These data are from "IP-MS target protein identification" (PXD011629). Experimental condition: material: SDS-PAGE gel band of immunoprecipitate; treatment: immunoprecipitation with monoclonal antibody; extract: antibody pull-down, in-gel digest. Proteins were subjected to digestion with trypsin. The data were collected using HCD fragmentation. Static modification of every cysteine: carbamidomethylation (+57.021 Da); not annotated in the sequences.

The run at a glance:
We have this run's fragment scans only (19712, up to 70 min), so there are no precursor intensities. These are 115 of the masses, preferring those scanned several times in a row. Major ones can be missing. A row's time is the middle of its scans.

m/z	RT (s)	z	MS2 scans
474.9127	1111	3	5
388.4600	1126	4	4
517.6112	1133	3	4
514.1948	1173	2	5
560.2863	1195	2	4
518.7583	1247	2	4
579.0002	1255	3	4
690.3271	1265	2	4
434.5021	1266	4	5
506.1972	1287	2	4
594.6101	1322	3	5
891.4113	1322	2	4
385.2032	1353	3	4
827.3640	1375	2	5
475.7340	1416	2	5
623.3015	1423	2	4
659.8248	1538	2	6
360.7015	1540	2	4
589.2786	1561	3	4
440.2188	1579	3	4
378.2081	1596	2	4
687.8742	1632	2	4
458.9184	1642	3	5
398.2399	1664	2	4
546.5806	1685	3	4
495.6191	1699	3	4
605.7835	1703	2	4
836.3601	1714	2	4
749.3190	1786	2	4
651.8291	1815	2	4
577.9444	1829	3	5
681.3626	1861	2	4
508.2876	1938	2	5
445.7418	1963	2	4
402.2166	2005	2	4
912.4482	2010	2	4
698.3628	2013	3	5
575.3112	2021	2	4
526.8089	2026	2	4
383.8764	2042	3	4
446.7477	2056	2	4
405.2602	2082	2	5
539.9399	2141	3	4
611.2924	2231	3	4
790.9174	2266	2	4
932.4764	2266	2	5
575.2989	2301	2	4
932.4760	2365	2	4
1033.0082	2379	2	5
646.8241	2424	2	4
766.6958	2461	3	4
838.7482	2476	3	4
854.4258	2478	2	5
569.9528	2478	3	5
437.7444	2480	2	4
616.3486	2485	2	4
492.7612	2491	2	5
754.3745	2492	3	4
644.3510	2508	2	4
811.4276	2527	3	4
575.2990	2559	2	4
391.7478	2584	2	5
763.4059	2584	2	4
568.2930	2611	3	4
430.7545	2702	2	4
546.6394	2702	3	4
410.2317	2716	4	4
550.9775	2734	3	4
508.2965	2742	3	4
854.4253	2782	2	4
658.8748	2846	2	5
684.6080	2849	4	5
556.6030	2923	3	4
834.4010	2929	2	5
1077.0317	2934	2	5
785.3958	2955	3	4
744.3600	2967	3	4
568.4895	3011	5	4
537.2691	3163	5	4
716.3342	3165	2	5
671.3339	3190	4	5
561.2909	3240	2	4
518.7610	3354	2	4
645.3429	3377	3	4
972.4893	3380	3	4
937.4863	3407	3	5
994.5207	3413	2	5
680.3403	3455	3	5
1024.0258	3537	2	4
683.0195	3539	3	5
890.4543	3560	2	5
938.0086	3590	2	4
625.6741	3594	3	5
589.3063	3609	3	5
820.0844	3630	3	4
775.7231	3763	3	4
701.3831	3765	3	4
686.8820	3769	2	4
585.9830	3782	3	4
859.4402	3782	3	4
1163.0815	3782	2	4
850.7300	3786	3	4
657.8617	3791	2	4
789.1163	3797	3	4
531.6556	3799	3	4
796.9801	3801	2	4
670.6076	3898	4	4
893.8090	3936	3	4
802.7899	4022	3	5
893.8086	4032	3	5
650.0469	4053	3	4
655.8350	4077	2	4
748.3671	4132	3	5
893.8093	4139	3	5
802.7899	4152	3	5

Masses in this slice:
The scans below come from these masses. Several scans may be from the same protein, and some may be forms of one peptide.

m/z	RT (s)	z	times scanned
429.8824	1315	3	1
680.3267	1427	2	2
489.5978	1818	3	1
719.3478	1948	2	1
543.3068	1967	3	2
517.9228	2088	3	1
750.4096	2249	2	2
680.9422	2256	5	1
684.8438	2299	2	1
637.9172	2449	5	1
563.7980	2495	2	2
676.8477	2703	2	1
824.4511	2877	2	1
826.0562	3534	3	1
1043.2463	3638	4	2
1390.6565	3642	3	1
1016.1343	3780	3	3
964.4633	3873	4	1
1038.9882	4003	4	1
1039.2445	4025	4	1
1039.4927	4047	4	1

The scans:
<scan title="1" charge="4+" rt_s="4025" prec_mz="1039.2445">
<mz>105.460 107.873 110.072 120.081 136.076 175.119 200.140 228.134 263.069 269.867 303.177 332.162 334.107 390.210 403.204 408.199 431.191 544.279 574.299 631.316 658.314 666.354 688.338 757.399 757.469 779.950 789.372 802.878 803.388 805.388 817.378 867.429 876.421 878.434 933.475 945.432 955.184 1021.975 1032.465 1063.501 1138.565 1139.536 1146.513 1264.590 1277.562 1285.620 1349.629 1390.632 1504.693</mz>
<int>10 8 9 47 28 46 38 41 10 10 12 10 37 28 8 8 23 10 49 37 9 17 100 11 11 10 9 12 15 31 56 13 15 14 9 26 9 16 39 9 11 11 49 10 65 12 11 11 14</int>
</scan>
Fragment ions:
175.12 y(1)
303.18 y(2)
390.21 y(3)
574.30 y(5)
631.32 y(6)
688.34 y(7)
817.38 y(8)
945.43 y(9)
1032.47 y(10)
1146.51 y(11)
1277.56 y(12)
1390.63 y(13)
1504.69 y(14)
228.13 b(2)
431.19 b(4)-NH3
544.28 b(5)-NH3
658.31 b(6)-NH3
805.39 b(7)-NH3
876.42 b(8)-NH3
1349.63 b(12)-NH3
200.14 a(2)
332.16 internal AM(ox)L
408.20 internal M(ox)LF
120.08 F immonium
136.08 Y immonium
Top candidate: QVYGLNFASKEEATTFSNAM(ox)LFALNIMNSQEGGPSSQR
Estimated confidence: 90%
Next best: none close
Protein: Ena/VASP-like protein (EVL, Q9UI08, Homo sapiens)

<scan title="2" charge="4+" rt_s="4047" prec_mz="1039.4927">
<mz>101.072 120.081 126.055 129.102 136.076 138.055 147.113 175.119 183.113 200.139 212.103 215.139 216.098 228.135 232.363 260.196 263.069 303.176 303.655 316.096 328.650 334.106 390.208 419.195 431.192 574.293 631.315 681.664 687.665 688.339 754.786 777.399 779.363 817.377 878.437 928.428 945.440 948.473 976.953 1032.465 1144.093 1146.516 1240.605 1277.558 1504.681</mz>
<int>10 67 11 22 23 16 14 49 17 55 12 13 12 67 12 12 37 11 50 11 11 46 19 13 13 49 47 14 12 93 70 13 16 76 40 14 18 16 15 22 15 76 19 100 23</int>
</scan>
Fragment ions:
175.12 y(1)
303.18 y(2)
390.21 y(3)
574.29 y(5)
631.32 y(6)
688.34 y(7)
817.38 y(8)
945.44 y(9)
1032.47 y(10)
1146.52 y(11)
1277.56 y(12)
1504.68 y(14)
228.14 b(2)
431.19 b(4)-NH3
101.07 a(1)
200.14 a(2)
212.10 internal GGP
216.10 internal SQ
120.08 F immonium
136.08 Y immonium
Top candidate: QVYGLN(deam)FASKEEATTFSNAM(ox)LFALNIMNSQEGGPSSQR
Estimated confidence: 35%
Next best: QVYGLNFASKEEATTFSN(deam)AM(ox)LFALNIMNSQEGGPSSQR (prob. 25%); QVYGLNFASKEEATTFSNAM(ox)LFALNIMNSQEGGPSSQR picked at isotope +1 (prob. 20%)
The extra dalton could be deamidation or an isotope peak.
Protein: Ena/VASP-like protein (EVL, Q9UI08, Homo sapiens)

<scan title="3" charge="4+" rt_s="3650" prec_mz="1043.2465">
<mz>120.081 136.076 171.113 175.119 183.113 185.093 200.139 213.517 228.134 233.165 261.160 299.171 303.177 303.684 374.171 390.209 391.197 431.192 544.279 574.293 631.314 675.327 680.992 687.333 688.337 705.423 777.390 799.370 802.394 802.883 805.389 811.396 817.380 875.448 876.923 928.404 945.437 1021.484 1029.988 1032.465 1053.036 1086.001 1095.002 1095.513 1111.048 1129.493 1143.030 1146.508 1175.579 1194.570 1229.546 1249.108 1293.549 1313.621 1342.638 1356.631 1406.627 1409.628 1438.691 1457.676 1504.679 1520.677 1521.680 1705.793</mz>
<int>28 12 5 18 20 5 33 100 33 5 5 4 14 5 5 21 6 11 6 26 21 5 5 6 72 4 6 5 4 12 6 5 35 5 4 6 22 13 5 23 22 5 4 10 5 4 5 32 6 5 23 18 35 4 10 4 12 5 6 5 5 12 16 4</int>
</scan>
Against scan 1, this peptide measures about 16.01 Da heavier. Recurring here: that scan's y(3), y(5), y(6), y(7), y(8), y(9), y(10) and y(11). Moved by the same mass: that scan's y(12) to 1293.55, y(13) to 1406.63, y(14) to 1520.68.
Fragment ions:
175.12 y(1)
303.18 y(2)
390.21 y(3)
574.29 y(5)
631.31 y(6)
688.34 y(7)
817.38 y(8)
945.44 y(9)
1032.47 y(10)
1146.51 y(11)
1293.55 y(12)
1406.63 y(13)
1520.68 y(14)
228.13 b(2)
391.20 b(3)
1029.99 b(19) 2+
799.37 y(8)-H2O
928.40 y(9)-NH3
1129.49 y(11)-NH3
1229.55 y(12)-CH4SO
1342.64 y(13)-CH4SO
374.17 b(3)-NH3
431.19 b(4)-NH3
544.28 b(5)-NH3
805.39 b(7)-NH3
875.45 b(8)-H2O
675.33 b(12)-NH3 2+
811.40 b(15)-H2O 2+
1021.48 b(19)-NH3 2+
1095.00 b(20)-NH3 2+
200.14 a(2)
171.11 internal GL
185.09 internal PS
233.17 internal LF-CO
261.16 internal LF
299.17 internal ALN
120.08 F immonium
136.08 Y immonium
1095.51 b(20)-NH3 2+ iso1
1521.68 y(14) iso1
Top candidate: QVYGLNFASKEEATTFSNAM(ox)LFALNIM(ox)NSQEGGPSSQR
Estimated confidence: 90%
Next best: none close
Protein: Ena/VASP-like protein (EVL, Q9UI08, Homo sapiens)

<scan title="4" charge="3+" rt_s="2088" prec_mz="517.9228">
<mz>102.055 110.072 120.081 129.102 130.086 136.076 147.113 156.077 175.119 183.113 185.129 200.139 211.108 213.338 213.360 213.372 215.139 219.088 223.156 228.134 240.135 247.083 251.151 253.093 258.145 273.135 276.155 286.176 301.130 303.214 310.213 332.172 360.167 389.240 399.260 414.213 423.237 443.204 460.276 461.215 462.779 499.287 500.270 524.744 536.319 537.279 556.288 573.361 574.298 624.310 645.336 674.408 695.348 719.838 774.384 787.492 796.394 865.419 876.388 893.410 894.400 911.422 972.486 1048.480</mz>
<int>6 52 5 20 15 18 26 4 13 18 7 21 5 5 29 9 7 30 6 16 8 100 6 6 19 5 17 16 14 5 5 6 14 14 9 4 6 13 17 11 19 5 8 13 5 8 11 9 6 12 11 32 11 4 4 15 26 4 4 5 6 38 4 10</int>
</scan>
Fragment ions:
175.12 y(1)
423.24 y(3)
537.28 y(4)
624.31 y(5)
695.35 y(6)
796.39 y(7)
911.42 y(8)
1048.48 y(9)
524.74 y(9) 2+
719.84 y(12) 2+
228.13 b(2)
893.41 y(8)-H2O
894.40 y(8)-NH3
211.11 b(2)-NH3
200.14 a(2)
414.21 internal IYH
110.07 H immonium
120.08 F immonium
136.08 Y immonium
Top candidate: INIYHN(deam)TASNTFR
Estimated confidence: 99%
Next best: none close
Protein: Ena/VASP-like protein (EVL, Q9UI08, Homo sapiens)

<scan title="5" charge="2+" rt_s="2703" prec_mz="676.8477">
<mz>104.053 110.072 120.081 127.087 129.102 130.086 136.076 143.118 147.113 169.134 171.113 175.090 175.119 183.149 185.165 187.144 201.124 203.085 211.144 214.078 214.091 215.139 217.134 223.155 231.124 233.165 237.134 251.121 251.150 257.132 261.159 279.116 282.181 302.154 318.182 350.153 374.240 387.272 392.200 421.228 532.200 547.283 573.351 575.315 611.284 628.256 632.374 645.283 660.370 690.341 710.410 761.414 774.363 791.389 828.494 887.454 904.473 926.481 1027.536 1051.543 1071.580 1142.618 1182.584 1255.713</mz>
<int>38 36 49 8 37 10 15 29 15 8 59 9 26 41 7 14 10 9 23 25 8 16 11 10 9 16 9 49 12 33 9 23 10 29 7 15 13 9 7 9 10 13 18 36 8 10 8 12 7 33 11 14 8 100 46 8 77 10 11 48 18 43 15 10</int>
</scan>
Fragment ions:
147.11 y(1)
374.24 y(3)
575.32 y(5)
690.34 y(6)
791.39 y(7)
904.47 y(8)
1051.54 y(9)
1182.58 y(10)
171.11 b(2)
302.15 b(3)
129.10 y(1)-H2O
130.09 y(1)-NH3
774.36 y(7)-NH3
887.45 y(8)-NH3
143.12 a(2)
175.09 internal AM-CO
187.14 internal LT-CO
203.09 internal AM
215.14 internal LT
233.17 internal FL-CO
251.12 internal MF-CO
261.16 internal FL
279.12 internal MF
350.15 internal AMF
392.20 internal MFL
104.05 M immonium
120.08 F immonium
Top candidate: VAMFLTDSNNIK
Estimated confidence: 99%
Next best: none close
Protein: Lysine--tRNA ligase (KARS1, Q15046, Homo sapiens)

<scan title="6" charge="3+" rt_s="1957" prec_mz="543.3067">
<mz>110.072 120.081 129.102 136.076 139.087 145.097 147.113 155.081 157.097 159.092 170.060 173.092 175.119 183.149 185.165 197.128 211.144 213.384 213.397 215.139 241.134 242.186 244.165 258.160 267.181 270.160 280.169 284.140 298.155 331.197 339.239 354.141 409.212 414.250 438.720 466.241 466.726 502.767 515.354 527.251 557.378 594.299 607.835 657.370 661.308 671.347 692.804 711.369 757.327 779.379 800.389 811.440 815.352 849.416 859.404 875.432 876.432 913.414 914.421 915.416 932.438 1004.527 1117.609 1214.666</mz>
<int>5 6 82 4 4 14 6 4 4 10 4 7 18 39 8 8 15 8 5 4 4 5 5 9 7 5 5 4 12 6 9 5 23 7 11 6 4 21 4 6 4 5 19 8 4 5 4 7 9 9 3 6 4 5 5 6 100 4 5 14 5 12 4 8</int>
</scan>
Fragment ions:
175.12 y(1)
466.24 y(4)
594.30 y(5)
779.38 y(7)
876.43 y(8)
438.72 y(8) 2+
1004.53 y(9)
502.77 y(9) 2+
1117.61 y(10)
1214.67 y(11)
607.84 y(11) 2+
657.37 y(12) 2+
414.25 b(3)
859.40 y(8)-NH3
298.16 b(2)-NH3
155.08 internal PG
183.15 internal PI-CO
197.13 internal VP
211.14 internal PI
242.19 internal IK
339.24 internal PIK
120.08 F immonium
159.09 W immonium
Top candidate: KWVPIKPGQQGFSR
Estimated confidence: 99%
Next best: none close
Protein: Ena/VASP-like protein (EVL, Q9UI08, Homo sapiens)

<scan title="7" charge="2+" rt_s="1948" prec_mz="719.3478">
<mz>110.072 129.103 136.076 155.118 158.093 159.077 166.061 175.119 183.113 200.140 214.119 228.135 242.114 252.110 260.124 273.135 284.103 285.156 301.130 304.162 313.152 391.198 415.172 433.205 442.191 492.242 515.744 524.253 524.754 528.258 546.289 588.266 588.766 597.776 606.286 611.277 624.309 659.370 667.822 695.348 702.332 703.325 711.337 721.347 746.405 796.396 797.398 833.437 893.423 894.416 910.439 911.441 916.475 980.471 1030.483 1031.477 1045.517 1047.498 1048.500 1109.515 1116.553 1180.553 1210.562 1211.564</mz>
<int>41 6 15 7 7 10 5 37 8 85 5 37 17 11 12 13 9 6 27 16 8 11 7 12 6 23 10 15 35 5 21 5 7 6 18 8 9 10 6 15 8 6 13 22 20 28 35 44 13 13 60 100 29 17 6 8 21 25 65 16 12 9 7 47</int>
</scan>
Relative to scan 4, this peptide measures about 114.07 Da lighter. Shared peaks include that scan's y(1), y(5), y(6) and y(7).
Fragment ions:
175.12 y(1)
624.31 y(5)
695.35 y(6)
796.40 y(7)
910.44 y(8)
1047.50 y(9)
524.25 y(9) 2+
1210.56 y(10)
228.14 b(2)
391.20 b(3)
528.26 b(4)
158.09 y(1)-NH3
515.74 y(9)-NH3 2+
200.14 a(2)
242.11 internal TAS-H2O
260.12 internal TAS
415.17 internal YHN
110.07 H immonium
136.08 Y immonium
Top candidate: NIYHNTASNTFR
Estimated confidence: 99%
Next best: none close
Protein: Ena/VASP-like protein (EVL, Q9UI08, Homo sapiens)

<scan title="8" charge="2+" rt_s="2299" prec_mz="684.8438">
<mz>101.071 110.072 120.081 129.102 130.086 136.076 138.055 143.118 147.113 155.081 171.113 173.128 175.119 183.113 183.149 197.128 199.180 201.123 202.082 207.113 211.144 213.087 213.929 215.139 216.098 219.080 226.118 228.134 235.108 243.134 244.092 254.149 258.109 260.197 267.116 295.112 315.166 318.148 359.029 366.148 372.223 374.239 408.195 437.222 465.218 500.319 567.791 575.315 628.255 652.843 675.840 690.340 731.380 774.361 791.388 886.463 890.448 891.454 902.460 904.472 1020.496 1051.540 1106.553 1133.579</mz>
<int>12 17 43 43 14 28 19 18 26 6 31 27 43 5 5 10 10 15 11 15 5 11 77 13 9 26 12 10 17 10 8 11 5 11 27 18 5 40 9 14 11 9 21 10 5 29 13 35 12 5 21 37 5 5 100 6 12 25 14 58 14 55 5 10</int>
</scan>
Against scan 5, this peptide measures about 15.99 Da heavier. Shared peaks include that scan's b(2), y(1), y(3), y(5), y(6), y(7), y(8) and y(9). Moved by the same mass: scan 5's b(3) to 318.15.
Fragment ions:
147.11 y(1)
260.20 y(2)
374.24 y(3)
575.32 y(5)
690.34 y(6)
791.39 y(7)
904.47 y(8)
1051.54 y(9)
171.11 b(2)
318.15 b(3)
465.22 b(4)
129.10 y(1)-H2O
130.09 y(1)-NH3
774.36 y(7)-NH3
886.46 y(8)-H2O
254.15 b(3)-CH4SO
143.12 a(2)
437.22 a(4)
652.84 parent-CH4SO 2+
675.84 parent-H2O 2+
197.13 internal LT-H2O
202.08 internal SN
215.14 internal LT
219.08 internal AM(ox)
228.13 internal NI
267.12 internal M(ox)F-CO
295.11 internal M(ox)F
366.15 internal AM(ox)F
408.20 internal M(ox)FL
120.08 F immonium
Top candidate: VAM(ox)FLTDSNNIK
Estimated confidence: 99%
Next best: none close
Protein: Lysine--tRNA ligase (KARS1, Q15046, Homo sapiens)

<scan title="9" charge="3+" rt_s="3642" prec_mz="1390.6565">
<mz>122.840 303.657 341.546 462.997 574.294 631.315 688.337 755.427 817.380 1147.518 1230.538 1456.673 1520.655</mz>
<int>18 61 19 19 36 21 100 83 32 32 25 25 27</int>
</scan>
Same neutral mass as scan 3, in a different charge state and at about the same time. The peaks in common include that scan's y(5), y(6), y(7) and y(8).
Fragment ions:
574.29 y(5)
631.32 y(6)
688.34 y(7)
817.38 y(8)
1456.67 y(14)-CH4SO
Top candidate: QVYGLNFASKEEATTFSNAM(ox)LFALNIM(ox)NSQEGGPSSQR
Estimated confidence: 60%
Next best: none close
Protein: Ena/VASP-like protein (EVL, Q9UI08, Homo sapiens), if the peptide is right

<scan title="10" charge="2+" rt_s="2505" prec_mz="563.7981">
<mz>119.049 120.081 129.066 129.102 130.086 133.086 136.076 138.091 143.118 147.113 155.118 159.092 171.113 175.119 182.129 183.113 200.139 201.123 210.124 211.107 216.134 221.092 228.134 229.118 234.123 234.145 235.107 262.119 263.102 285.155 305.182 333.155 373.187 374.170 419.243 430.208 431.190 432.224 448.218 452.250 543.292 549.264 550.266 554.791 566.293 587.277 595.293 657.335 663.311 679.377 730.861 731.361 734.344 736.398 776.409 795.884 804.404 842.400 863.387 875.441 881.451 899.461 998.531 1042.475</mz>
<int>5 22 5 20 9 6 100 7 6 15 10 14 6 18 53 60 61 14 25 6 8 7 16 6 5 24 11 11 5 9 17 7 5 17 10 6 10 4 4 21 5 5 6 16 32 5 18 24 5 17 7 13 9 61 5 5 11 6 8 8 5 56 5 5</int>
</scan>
Fragment ions:
147.11 y(1)
234.15 y(2)
305.18 y(3)
452.25 y(4)
566.29 y(5)
679.38 y(6)
736.40 y(7)
899.46 y(8)
998.53 y(9)
228.13 b(2)
448.22 b(4)
129.10 y(1)-H2O
130.09 y(1)-NH3
216.13 y(2)-H2O
549.26 y(5)-NH3
881.45 y(8)-H2O
210.12 b(2)-H2O
211.11 b(2)-NH3
373.19 b(3)-H2O
374.17 b(3)-NH3
430.21 b(4)-H2O
431.19 b(4)-NH3
543.29 b(5)-H2O
657.34 b(6)-H2O
804.40 b(7)-H2O
875.44 b(8)-H2O
200.14 a(2)
554.79 parent-H2O 2+
143.12 internal GL-CO
171.11 internal GL
221.09 internal YG
234.12 internal NF-CO
262.12 internal NF
285.16 internal GLN
333.16 internal NFA
432.22 internal GLNF
120.08 F immonium
136.08 Y immonium
Top candidate: QVYGLNFASK
Estimated confidence: 99%
Next best: none close
Protein: Ena/VASP-like protein (EVL, Q9UI08, Homo sapiens)

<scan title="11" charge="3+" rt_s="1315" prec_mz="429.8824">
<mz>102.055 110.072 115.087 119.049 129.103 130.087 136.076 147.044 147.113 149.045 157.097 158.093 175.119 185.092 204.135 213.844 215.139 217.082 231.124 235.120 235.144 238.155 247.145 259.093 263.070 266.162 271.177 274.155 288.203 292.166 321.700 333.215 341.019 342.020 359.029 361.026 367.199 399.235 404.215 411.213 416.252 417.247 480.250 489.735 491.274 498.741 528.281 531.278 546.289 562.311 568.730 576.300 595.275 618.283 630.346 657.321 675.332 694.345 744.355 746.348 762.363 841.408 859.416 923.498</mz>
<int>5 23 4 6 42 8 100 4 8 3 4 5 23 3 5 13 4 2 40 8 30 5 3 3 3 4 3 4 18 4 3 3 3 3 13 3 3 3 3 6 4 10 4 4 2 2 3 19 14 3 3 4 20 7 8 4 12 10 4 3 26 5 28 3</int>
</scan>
Fragment ions:
175.12 y(1)
288.20 y(2)
417.25 y(3)
546.29 y(4)
675.33 y(5)
762.36 y(6)
859.42 y(7)
498.74 y(8) 2+
292.17 b(2)
158.09 y(1)-NH3
271.18 y(2)-NH3
399.24 y(3)-H2O
528.28 y(4)-H2O
657.32 y(5)-H2O
744.36 y(6)-H2O
841.41 y(7)-H2O
489.74 y(8)-H2O 2+
274.16 b(2)-H2O
411.21 b(3)-H2O
157.10 internal PS-CO
185.09 internal PS
217.08 internal SE
235.12 internal HP
259.09 internal EE
266.16 internal KH
102.06 E immonium
110.07 H immonium
136.08 Y immonium
Top candidate: YKHPSEEELR
Estimated confidence: 98%
Next best: none close
Protein: Transmembrane protein 161A (TMEM161A, Q9NX61, Homo sapiens)

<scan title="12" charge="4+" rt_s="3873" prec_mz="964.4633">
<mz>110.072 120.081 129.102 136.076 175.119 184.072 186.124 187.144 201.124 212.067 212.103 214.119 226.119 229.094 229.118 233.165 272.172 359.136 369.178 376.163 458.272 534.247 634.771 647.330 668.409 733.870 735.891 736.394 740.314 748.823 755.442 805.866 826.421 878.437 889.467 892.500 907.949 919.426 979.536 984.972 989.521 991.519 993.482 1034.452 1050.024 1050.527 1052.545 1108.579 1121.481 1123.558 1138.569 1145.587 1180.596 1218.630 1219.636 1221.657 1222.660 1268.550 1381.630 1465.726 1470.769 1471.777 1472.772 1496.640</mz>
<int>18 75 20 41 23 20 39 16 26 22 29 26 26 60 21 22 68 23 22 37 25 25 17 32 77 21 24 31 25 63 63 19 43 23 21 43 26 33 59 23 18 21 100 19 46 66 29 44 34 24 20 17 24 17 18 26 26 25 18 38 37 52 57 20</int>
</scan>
Fragment ions:
175.12 y(1)
272.17 y(2)
186.12 y(3) 2+
458.27 y(4)
668.41 y(6)
755.44 y(7)
892.50 y(8)
979.54 y(9)
1108.58 y(10)
1221.66 y(11)
1465.73 y(13)
826.42 y(15) 2+
907.95 y(16) 2+
993.48 y(18) 2+
1050.02 y(19) 2+
1123.56 y(20) 2+
229.09 b(2)
376.16 b(3)
634.77 b(11) 2+
1496.64 b(13)
748.82 b(13) 2+
984.97 y(18)-NH3 2+
212.07 b(2)-NH3
359.14 b(3)-NH3
740.31 b(13)-NH3 2+
201.12 internal SI
229.12 internal ID
110.07 H immonium
120.08 F immonium
136.08 Y immonium
1050.53 y(19) 2+ iso1
1222.66 y(11) iso1
Top candidate: NNFSDGFRQDSIDLFLGNYSVDELESHSPLSVPR
Estimated confidence: 99%
Next best: none close
Protein: Phosphatidylinositol-3-phosphatase SAC1 (SACM1L, Q9NTJ5, Homo sapiens)

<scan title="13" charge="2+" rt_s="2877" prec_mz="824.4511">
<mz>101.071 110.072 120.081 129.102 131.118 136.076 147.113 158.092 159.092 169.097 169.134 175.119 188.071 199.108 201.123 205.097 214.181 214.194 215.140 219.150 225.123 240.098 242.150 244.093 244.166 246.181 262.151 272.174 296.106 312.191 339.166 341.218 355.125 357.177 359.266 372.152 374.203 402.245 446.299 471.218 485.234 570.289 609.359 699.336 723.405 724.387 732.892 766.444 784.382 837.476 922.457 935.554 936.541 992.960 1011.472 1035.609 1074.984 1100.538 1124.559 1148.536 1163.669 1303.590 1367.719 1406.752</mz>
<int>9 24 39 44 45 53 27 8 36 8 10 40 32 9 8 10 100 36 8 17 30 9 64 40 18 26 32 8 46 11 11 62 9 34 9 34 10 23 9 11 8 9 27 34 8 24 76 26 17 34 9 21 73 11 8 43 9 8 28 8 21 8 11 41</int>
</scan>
Fragment ions:
147.11 y(1)
246.18 y(2)
359.27 y(3)
446.30 y(4)
609.36 y(5)
724.39 y(6)
837.48 y(7)
936.54 y(8)
1035.61 y(9)
1163.67 y(10)
1406.75 y(12)
242.15 b(2)
357.18 b(3)
485.23 b(4)
129.10 y(1)-H2O
225.12 b(2)-NH3
339.17 b(3)-H2O
372.15 internal QDQ
471.22 internal DQQV
101.07 Q immonium
136.08 Y immonium
Top candidate: LQDQQVVIN(deam)YSIVK
Estimated confidence: 99%
Next best: none close
Protein: Ena/VASP-like protein (EVL, Q9UI08, Homo sapiens)

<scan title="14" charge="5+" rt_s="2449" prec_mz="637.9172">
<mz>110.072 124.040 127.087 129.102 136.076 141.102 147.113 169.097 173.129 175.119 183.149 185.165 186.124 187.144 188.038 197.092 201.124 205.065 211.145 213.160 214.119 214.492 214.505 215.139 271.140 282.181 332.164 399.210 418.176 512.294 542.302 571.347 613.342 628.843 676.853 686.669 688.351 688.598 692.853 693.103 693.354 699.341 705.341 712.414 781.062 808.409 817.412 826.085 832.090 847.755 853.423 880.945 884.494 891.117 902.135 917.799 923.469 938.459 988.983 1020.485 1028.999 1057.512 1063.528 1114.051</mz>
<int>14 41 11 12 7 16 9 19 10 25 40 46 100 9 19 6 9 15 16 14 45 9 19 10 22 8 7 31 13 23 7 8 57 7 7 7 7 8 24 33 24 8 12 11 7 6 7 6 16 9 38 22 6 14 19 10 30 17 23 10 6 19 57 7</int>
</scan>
Fragment ions:
175.12 y(1)
399.21 y(3)
512.29 y(4)
613.34 y(5)
712.41 y(6)
884.49 y(8)
880.95 y(17) 2+
938.46 y(18) 2+
988.98 y(19) 2+
1057.51 y(20) 2+
705.34 y(20) 3+
1114.05 y(21) 2+
853.42 y(24) 3+
891.12 y(25) 3+
923.47 y(26) 3+
214.12 b(2)
271.14 b(3)
418.18 b(4)
197.09 b(2)-NH3
186.12 a(2)
173.13 internal TV-CO
183.15 internal PI-CO
187.14 internal TI-CO
201.12 internal TV
205.07 internal GM(ox)
211.15 internal PI
215.14 internal TI
282.18 internal PIA
332.16 internal IAM(ox)
542.30 internal PIAM(ox)L
110.07 H immonium
Top candidate: NVGM(ox)PIAM(ox)LLHTDGAHERPGGDATVTISHR
Estimated confidence: 99%
Next best: none close
Protein: Bifunctional methylenetetrahydrofolate dehydrogenase/cyclohydrolase, mitochondrial (MTHFD2, P13995, Homo sapiens)

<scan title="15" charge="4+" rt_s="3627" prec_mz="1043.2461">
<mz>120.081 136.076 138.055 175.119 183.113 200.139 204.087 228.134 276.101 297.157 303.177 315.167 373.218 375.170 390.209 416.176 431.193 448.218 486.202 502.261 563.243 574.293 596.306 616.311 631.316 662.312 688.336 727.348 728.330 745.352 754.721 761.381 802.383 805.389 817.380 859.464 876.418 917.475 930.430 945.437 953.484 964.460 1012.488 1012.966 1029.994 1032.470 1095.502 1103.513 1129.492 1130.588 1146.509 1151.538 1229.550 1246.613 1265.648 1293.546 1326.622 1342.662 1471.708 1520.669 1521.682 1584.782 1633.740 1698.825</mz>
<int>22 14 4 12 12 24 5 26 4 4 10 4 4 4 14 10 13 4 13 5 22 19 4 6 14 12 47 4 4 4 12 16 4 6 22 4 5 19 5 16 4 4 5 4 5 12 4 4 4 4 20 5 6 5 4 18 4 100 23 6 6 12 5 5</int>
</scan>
The same precursor as scan 3 and at about the same time. The peaks in common include that scan's y(6), y(7), y(8), y(9), y(10), y(11), y(12) and y(14).
Fragment ions:
175.12 y(1)
303.18 y(2)
390.21 y(3)
574.29 y(5)
631.32 y(6)
688.34 y(7)
817.38 y(8)
945.44 y(9)
1032.47 y(10)
1146.51 y(11)
1293.55 y(12)
1520.67 y(14)
228.13 b(2)
448.22 b(4)
1029.99 b(19) 2+
1103.51 b(20) 2+
1129.49 y(11)-NH3
1229.55 y(12)-CH4SO
431.19 b(4)-NH3
805.39 b(7)-NH3
876.42 b(8)-NH3
1151.54 b(21)-NH3 2+
200.14 a(2)
375.17 internal NIM(ox)
120.08 F immonium
136.08 Y immonium
1521.68 y(14) iso1
Top candidate: QVYGLNFASKEEATTFSNAM(ox)LFALNIM(ox)NSQEGGPSSQR
Estimated confidence: 90%
Next best: none close
Protein: Ena/VASP-like protein (EVL, Q9UI08, Homo sapiens)

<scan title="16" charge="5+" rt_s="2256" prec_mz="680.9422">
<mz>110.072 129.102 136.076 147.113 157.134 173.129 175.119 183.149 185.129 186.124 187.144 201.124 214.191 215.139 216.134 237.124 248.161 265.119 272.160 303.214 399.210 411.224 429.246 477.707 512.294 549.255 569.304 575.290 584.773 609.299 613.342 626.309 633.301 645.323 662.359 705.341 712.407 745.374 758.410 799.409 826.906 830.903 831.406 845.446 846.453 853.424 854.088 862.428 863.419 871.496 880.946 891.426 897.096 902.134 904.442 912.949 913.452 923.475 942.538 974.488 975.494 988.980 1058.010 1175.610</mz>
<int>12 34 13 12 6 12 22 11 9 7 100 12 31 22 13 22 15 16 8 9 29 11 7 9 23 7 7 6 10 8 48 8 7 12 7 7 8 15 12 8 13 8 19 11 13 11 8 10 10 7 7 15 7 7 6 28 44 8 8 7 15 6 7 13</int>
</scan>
Against scan 14, this peptide measures about 215.12 Da heavier. The peaks in common include scan 14's y(4), y(5), y(6), y(17) 2+, y(19) 2+, y(20) 3+, y(24) 3+ and y(26) 3+. Shifted by that mass: scan 14's b(2) to 429.25 (b(4) here), b(4) to 633.30 (b(6) here).
Fragment ions:
175.12 y(1)
399.21 y(3)
512.29 y(4)
613.34 y(5)
712.41 y(6)
880.95 y(17) 2+
988.98 y(19) 2+
705.34 y(20) 3+
853.42 y(24) 3+
923.48 y(26) 3+
216.13 b(2)
429.25 b(4)
633.30 b(6)
863.42 b(25) 3+
897.10 b(26) 3+
569.30 b(6)-CH4SO
272.16 internal ATV
110.07 H immonium
Top candidate: SKNVGM(ox)PIAM(ox)LLHTDGAHERPGGDATVTISHR
Estimated confidence: 90%
Next best: none close
Protein: Bifunctional methylenetetrahydrofolate dehydrogenase/cyclohydrolase, mitochondrial (MTHFD2, P13995, Homo sapiens)
Probably mixed in: TITAYHESGHAIIAYYTK/3 at m/z 680.34, with y(1) 147.11, b(2) 215.14, y(2) 248.16, y(3) 411.22, y(5) 645.32, y(6) 758.41, y(7) 871.50

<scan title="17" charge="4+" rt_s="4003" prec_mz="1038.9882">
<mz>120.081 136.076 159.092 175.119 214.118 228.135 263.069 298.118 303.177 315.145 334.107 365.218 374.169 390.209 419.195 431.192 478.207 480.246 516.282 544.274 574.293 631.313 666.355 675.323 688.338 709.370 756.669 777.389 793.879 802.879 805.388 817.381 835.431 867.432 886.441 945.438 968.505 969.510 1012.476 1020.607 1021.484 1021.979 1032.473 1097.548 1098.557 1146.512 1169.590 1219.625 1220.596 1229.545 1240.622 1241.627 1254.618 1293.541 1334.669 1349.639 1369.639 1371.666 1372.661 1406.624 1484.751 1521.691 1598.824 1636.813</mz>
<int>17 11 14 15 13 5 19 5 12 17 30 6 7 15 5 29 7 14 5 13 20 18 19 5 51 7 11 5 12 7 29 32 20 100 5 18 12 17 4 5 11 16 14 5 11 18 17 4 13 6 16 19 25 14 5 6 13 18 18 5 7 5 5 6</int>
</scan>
Compared with scan 1, this peptide measures about 1.03 Da lighter. The peaks in common include that scan's y(3), y(5), y(6), y(7), y(8), y(9), y(10) and y(11).
Fragment ions:
175.12 y(1)
303.18 y(2)
390.21 y(3)
574.29 y(5)
631.31 y(6)
688.34 y(7)
817.38 y(8)
945.44 y(9)
1032.47 y(10)
1146.51 y(11)
1293.54 y(12)
1406.62 y(13)
374.17 b(3)
431.19 b(4)
544.27 b(5)
805.39 b(7)
1220.60 b(11)
1349.64 b(12)
675.32 b(12) 2+
1021.48 b(19) 2+
1229.55 y(12)-CH4SO
802.88 b(15)-H2O 2+
1012.48 b(19)-H2O 2+
516.28 a(5)
777.39 a(7)
228.14 internal LN
120.08 F immonium
136.08 Y immonium
1021.98 b(19) 2+ iso1
Top candidate: (pyro)-QVYGLNFASKEEATTFSNAM(ox)LFALNIM(ox)NSQEGGPSSQR
Estimated confidence: 99%
Next best: none close
Protein: Ena/VASP-like protein (EVL, Q9UI08, Homo sapiens)

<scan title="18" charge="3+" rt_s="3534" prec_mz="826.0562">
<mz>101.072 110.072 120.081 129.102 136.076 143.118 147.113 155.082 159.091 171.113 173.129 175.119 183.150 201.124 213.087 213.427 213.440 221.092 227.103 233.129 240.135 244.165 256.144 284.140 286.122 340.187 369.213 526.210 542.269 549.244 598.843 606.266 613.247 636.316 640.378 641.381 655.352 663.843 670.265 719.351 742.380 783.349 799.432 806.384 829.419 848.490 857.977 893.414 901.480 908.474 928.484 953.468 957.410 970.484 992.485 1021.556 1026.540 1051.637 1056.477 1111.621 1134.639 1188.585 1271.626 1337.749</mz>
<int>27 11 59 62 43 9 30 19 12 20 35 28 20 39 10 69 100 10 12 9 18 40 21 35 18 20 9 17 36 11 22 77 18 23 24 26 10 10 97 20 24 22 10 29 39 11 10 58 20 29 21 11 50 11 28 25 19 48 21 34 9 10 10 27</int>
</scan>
Fragment ions:
175.12 y(1)
526.21 y(4)
613.25 y(5)
670.27 y(6)
783.35 y(7)
957.41 y(9)
1056.48 y(10)
970.48 b(9)
1188.59 b(11)
549.24 y(5)-CH4SO
606.27 y(6)-CH4SO
719.35 y(7)-CH4SO
806.38 y(8)-CH4SO
893.41 y(9)-CH4SO
992.49 y(10)-CH4SO
953.47 b(9)-NH3
1271.63 b(12)-H2O
636.32 b(12)-H2O 2+
340.19 internal PLE
101.07 Q immonium
120.08 F immonium
Top candidate: GSEKPLEQTFATMVSSLGSGM(ox)M(ox)R
Estimated confidence: 90%
Next best: none close
Protein: Phosphatidylinositol-3-phosphatase SAC1 (SACM1L, Q9NTJ5, Homo sapiens)

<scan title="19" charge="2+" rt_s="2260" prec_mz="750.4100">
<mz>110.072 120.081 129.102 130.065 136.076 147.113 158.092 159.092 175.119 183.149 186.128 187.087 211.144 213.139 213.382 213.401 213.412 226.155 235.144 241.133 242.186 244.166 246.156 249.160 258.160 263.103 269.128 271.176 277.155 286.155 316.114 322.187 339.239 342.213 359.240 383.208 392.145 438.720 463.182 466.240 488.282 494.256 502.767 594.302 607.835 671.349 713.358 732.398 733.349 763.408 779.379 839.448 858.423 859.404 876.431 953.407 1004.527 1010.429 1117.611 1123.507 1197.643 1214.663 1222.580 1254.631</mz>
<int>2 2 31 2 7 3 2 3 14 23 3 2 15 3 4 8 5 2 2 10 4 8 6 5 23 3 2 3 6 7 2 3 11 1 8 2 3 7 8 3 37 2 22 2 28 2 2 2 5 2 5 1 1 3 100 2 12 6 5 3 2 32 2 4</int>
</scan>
Compared with scan 6, this peptide measures about 128.09 Da lighter. Recurring here: that scan's y(7), y(8), y(8) 2+, y(9), y(9) 2+, y(10), y(11) and y(11) 2+. Moved by the same mass: that scan's b(3) to 286.16 (b(2) here).
Fragment ions:
175.12 y(1)
466.24 y(4)
594.30 y(5)
779.38 y(7)
876.43 y(8)
438.72 y(8) 2+
1004.53 y(9)
502.77 y(9) 2+
1117.61 y(10)
1214.66 y(11)
607.84 y(11) 2+
286.16 b(2)
383.21 b(3)
158.09 y(1)-NH3
858.42 y(8)-H2O
859.40 y(8)-NH3
494.26 y(9)-NH3 2+
1197.64 y(11)-NH3
258.16 a(2)
183.15 internal PI-CO
211.14 internal PI
226.16 internal KP
242.19 internal IK
339.24 internal PIK
120.08 F immonium
159.09 W immonium
Top candidate: WVPIKPGQQGFSR
Estimated confidence: 98%
Next best: none close
Protein: Ena/VASP-like protein (EVL, Q9UI08, Homo sapiens)

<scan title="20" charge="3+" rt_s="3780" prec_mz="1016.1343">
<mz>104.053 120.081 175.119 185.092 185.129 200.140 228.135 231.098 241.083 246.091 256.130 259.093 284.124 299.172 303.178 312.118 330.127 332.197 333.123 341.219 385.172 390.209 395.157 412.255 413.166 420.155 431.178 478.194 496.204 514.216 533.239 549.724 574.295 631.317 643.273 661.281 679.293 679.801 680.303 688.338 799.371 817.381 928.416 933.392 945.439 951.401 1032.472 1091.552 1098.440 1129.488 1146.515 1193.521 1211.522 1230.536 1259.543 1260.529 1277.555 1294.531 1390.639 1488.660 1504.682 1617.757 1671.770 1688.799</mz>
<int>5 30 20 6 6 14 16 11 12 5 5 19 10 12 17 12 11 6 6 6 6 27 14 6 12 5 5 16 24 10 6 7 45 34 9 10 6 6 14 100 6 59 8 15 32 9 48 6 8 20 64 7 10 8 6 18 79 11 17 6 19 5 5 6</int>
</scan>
Against scan 1, this peptide measures about 1107.57 Da lighter. Shared peaks include that scan's y(7), y(8), y(9), y(10), y(11), y(12), y(13) and y(14).
Fragment ions:
175.12 y(1)
303.18 y(2)
390.21 y(3)
574.30 y(5)
631.32 y(6)
688.34 y(7)
817.38 y(8)
945.44 y(9)
1032.47 y(10)
1146.52 y(11)
1277.56 y(12)
1390.64 y(13)
1504.68 y(14)
1617.76 y(15)
1688.80 y(16)
259.09 b(2)
330.13 b(3)
431.18 b(4)
679.29 b(6)
951.40 b(9)
1098.44 b(10)
1211.52 b(11)
799.37 y(8)-H2O
928.42 y(9)-NH3
1129.49 y(11)-NH3
1259.54 y(12)-H2O
1260.53 y(12)-NH3
1671.77 y(16)-NH3
241.08 b(2)-H2O
312.12 b(3)-H2O
413.17 b(4)-H2O
514.22 b(5)-H2O
661.28 b(6)-H2O
933.39 b(9)-H2O
1193.52 b(11)-H2O
231.10 a(2)
185.09 internal PS
185.13 internal AL
200.14 internal LN-CO
228.14 internal LN
246.09 internal MN
299.17 internal ALN
332.20 internal LFA
333.12 internal NAM(ox)
341.22 internal LNI
412.26 internal ALNI
420.16 internal SNAM(ox)
104.05 M immonium
120.08 F immonium
Top candidate: EEATTFSNAM(ox)LFALNIMNSQEGGPSSQR
Estimated confidence: 99%
Next best: none close
Protein: Ena/VASP-like protein (EVL, Q9UI08, Homo sapiens)

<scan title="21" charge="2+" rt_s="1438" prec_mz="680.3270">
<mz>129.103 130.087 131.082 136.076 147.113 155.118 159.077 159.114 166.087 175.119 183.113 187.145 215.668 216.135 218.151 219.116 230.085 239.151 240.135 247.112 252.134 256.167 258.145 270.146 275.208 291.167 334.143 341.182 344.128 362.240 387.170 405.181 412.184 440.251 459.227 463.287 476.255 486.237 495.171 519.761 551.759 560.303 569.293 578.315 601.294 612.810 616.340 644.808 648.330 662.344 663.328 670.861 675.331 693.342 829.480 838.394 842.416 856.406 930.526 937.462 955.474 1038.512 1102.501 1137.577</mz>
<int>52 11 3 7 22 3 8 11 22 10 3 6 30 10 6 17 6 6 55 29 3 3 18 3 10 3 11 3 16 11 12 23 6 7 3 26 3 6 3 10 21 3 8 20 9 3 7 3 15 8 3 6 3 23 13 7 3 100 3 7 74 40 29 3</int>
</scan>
Fragment ions:
147.11 y(1)
275.21 y(2)
362.24 y(3)
463.29 y(4)
578.32 y(5)
693.34 y(6)
856.41 y(7)
955.47 y(8)
1102.50 y(9)
551.76 y(9) 2+
601.29 y(10) 2+
644.81 y(11) 2+
159.08 b(2)
258.15 b(3)
405.18 b(4)
129.10 y(1)-H2O
130.09 y(1)-NH3
560.30 y(5)-H2O
675.33 y(6)-H2O
838.39 y(7)-H2O
937.46 y(8)-H2O
1038.51 y(9)-CH4SO
519.76 y(9)-CH4SO 2+
1137.58 y(10)-CH4SO
569.29 y(10)-CH4SO 2+
612.81 y(11)-CH4SO 2+
240.14 b(3)-H2O
341.18 b(4)-CH4SO
387.17 b(4)-H2O
440.25 b(5)-CH4SO
486.24 b(5)-H2O
131.08 a(2)
648.33 parent-CH4SO 2+
216.14 internal SK
219.12 internal VM(ox)-CO
247.11 internal VM(ox)
334.14 internal SVM(ox)
495.17 internal YDDT
136.08 Y immonium
Top candidate: ASVM(ox)VYDDTSKK
Estimated confidence: 99%
Next best: none close
Protein: Ena/VASP-like protein (EVL, Q9UI08, Homo sapiens)

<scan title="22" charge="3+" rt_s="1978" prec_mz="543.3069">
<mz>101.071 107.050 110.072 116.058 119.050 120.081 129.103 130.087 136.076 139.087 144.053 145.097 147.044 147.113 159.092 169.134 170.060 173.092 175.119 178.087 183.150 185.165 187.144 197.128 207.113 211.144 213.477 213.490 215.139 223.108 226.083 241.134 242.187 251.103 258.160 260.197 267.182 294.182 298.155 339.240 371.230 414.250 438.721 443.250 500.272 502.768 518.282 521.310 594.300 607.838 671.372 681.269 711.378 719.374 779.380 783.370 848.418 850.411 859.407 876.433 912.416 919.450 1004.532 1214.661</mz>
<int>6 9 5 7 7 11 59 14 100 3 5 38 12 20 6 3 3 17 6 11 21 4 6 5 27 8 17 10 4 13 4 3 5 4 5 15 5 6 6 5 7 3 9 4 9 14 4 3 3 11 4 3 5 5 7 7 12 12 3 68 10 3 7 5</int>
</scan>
Same precursor as scan 6 and at about the same time. The peaks in common include scan 6's y(5), y(7), y(8), y(8) 2+, y(9), y(9) 2+, y(11) and y(11) 2+.
Fragment ions:
175.12 y(1)
594.30 y(5)
779.38 y(7)
876.43 y(8)
438.72 y(8) 2+
1004.53 y(9)
502.77 y(9) 2+
1214.66 y(11)
607.84 y(11) 2+
414.25 b(3)
859.41 y(8)-NH3
298.16 b(2)-NH3
339.24 internal PIK
101.07 Q immonium
120.08 F immonium
159.09 W immonium
Top candidate: KWVPIKPGQQGFSR
Estimated confidence: 90%
Next best: none close
Protein: Ena/VASP-like protein (EVL, Q9UI08, Homo sapiens)

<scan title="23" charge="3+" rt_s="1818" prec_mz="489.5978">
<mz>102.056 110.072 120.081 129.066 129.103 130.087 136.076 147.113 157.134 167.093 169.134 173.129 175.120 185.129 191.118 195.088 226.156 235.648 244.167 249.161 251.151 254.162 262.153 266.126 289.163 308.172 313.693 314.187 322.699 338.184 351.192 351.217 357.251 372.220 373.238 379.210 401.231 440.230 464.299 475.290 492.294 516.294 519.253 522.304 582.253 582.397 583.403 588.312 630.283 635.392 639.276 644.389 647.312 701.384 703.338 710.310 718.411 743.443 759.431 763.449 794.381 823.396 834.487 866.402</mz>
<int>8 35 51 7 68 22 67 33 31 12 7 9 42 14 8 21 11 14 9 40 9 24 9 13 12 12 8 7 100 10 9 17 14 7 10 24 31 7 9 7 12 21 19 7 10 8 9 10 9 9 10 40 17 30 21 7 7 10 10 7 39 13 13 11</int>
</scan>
Fragment ions:
147.11 y(1)
244.17 y(2)
644.39 y(5)
322.70 y(5) 2+
185.13 b(2)
379.21 b(4)
492.29 b(5)
823.40 b(8)
129.10 y(1)-H2O
130.09 y(1)-NH3
226.16 y(2)-H2O
314.19 y(5)-NH3 2+
157.13 a(2)
351.22 a(4)
464.30 a(5)
266.13 internal AGH
308.17 internal GHL
338.18 internal HLS
401.23 internal PRF
102.06 E immonium
110.07 H immonium
120.08 F immonium
Top candidate: LAGHLSEDPRFPK
Estimated confidence: 99%
Next best: none close
Protein: Sulfhydryl oxidase 2 (QSOX2, Q6ZRP7, Homo sapiens)

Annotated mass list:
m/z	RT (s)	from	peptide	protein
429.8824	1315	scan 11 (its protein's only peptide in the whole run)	YKHPSEEELR	TMEM161A (rests on one peptide)
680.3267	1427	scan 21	ASVM(ox)VYDDTSKK	EVL
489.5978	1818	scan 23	LAGHLSEDPRFPK	QSOX2
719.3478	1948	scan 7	NIYHNTASNTFR	EVL
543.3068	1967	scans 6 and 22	KWVPIKPGQQGFSR	EVL
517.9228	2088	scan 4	INIYHN(deam)TASNTFR	EVL
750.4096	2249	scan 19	WVPIKPGQQGFSR	EVL
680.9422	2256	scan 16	SKNVGM(ox)PIAM(ox)LLHTDGAHERPGGDATVTISHR	MTHFD2
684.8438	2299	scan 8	VAM(ox)FLTDSNNIK	KARS1
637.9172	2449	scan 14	NVGM(ox)PIAM(ox)LLHTDGAHERPGGDATVTISHR	MTHFD2
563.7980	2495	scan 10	QVYGLNFASK	EVL
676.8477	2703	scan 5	VAMFLTDSNNIK	KARS1
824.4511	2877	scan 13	LQDQQVVIN(deam)YSIVK	EVL
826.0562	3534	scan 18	GSEKPLEQTFATMVSSLGSGM(ox)M(ox)R	SACM1L
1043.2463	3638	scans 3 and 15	QVYGLNFASKEEATTFSNAM(ox)LFALNIM(ox)NSQEGGPSSQR	EVL
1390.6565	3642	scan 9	QVYGLNFASKEEATTFSNAM(ox)LFALNIM(ox)NSQEGGPSSQR (uncertain)	EVL, if the peptide is right
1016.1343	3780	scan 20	EEATTFSNAM(ox)LFALNIMNSQEGGPSSQR	EVL
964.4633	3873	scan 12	NNFSDGFRQDSIDLFLGNYSVDELESHSPLSVPR	SACM1L
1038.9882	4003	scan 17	(pyro)-QVYGLNFASKEEATTFSNAM(ox)LFALNIM(ox)NSQEGGPSSQR	EVL
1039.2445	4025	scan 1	QVYGLNFASKEEATTFSNAM(ox)LFALNIMNSQEGGPSSQR	EVL
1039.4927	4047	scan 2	QVYGLN(deam)FASKEEATTFSNAM(ox)LFALNIMNSQEGGPSSQR (uncertain)	EVL

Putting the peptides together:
- Scans 1, 2, 3, 4, 6, 7, 10, 13, 15, 17, 19, 20, 21 and 22: 9 peptides of Ena/VASP-like protein (EVL, Q9UI08, Homo sapiens). These scans cover residues 11-48, 54-67 and 86-123 of its 416 residues. Scan 9 may belong here too.
- Scans 12 and 18: 2 peptides of Phosphatidylinositol-3-phosphatase SAC1 (SACM1L, Q9NTJ5, Homo sapiens). These scans cover residues 312-334 and 484-517 of its 587 residues.
- Scans 14 and 16: 2 peptides of Bifunctional methylenetetrahydrofolate dehydrogenase/cyclohydrolase, mitochondrial (MTHFD2, P13995, Homo sapiens). These scans cover residues 202-233 of its 350 residues.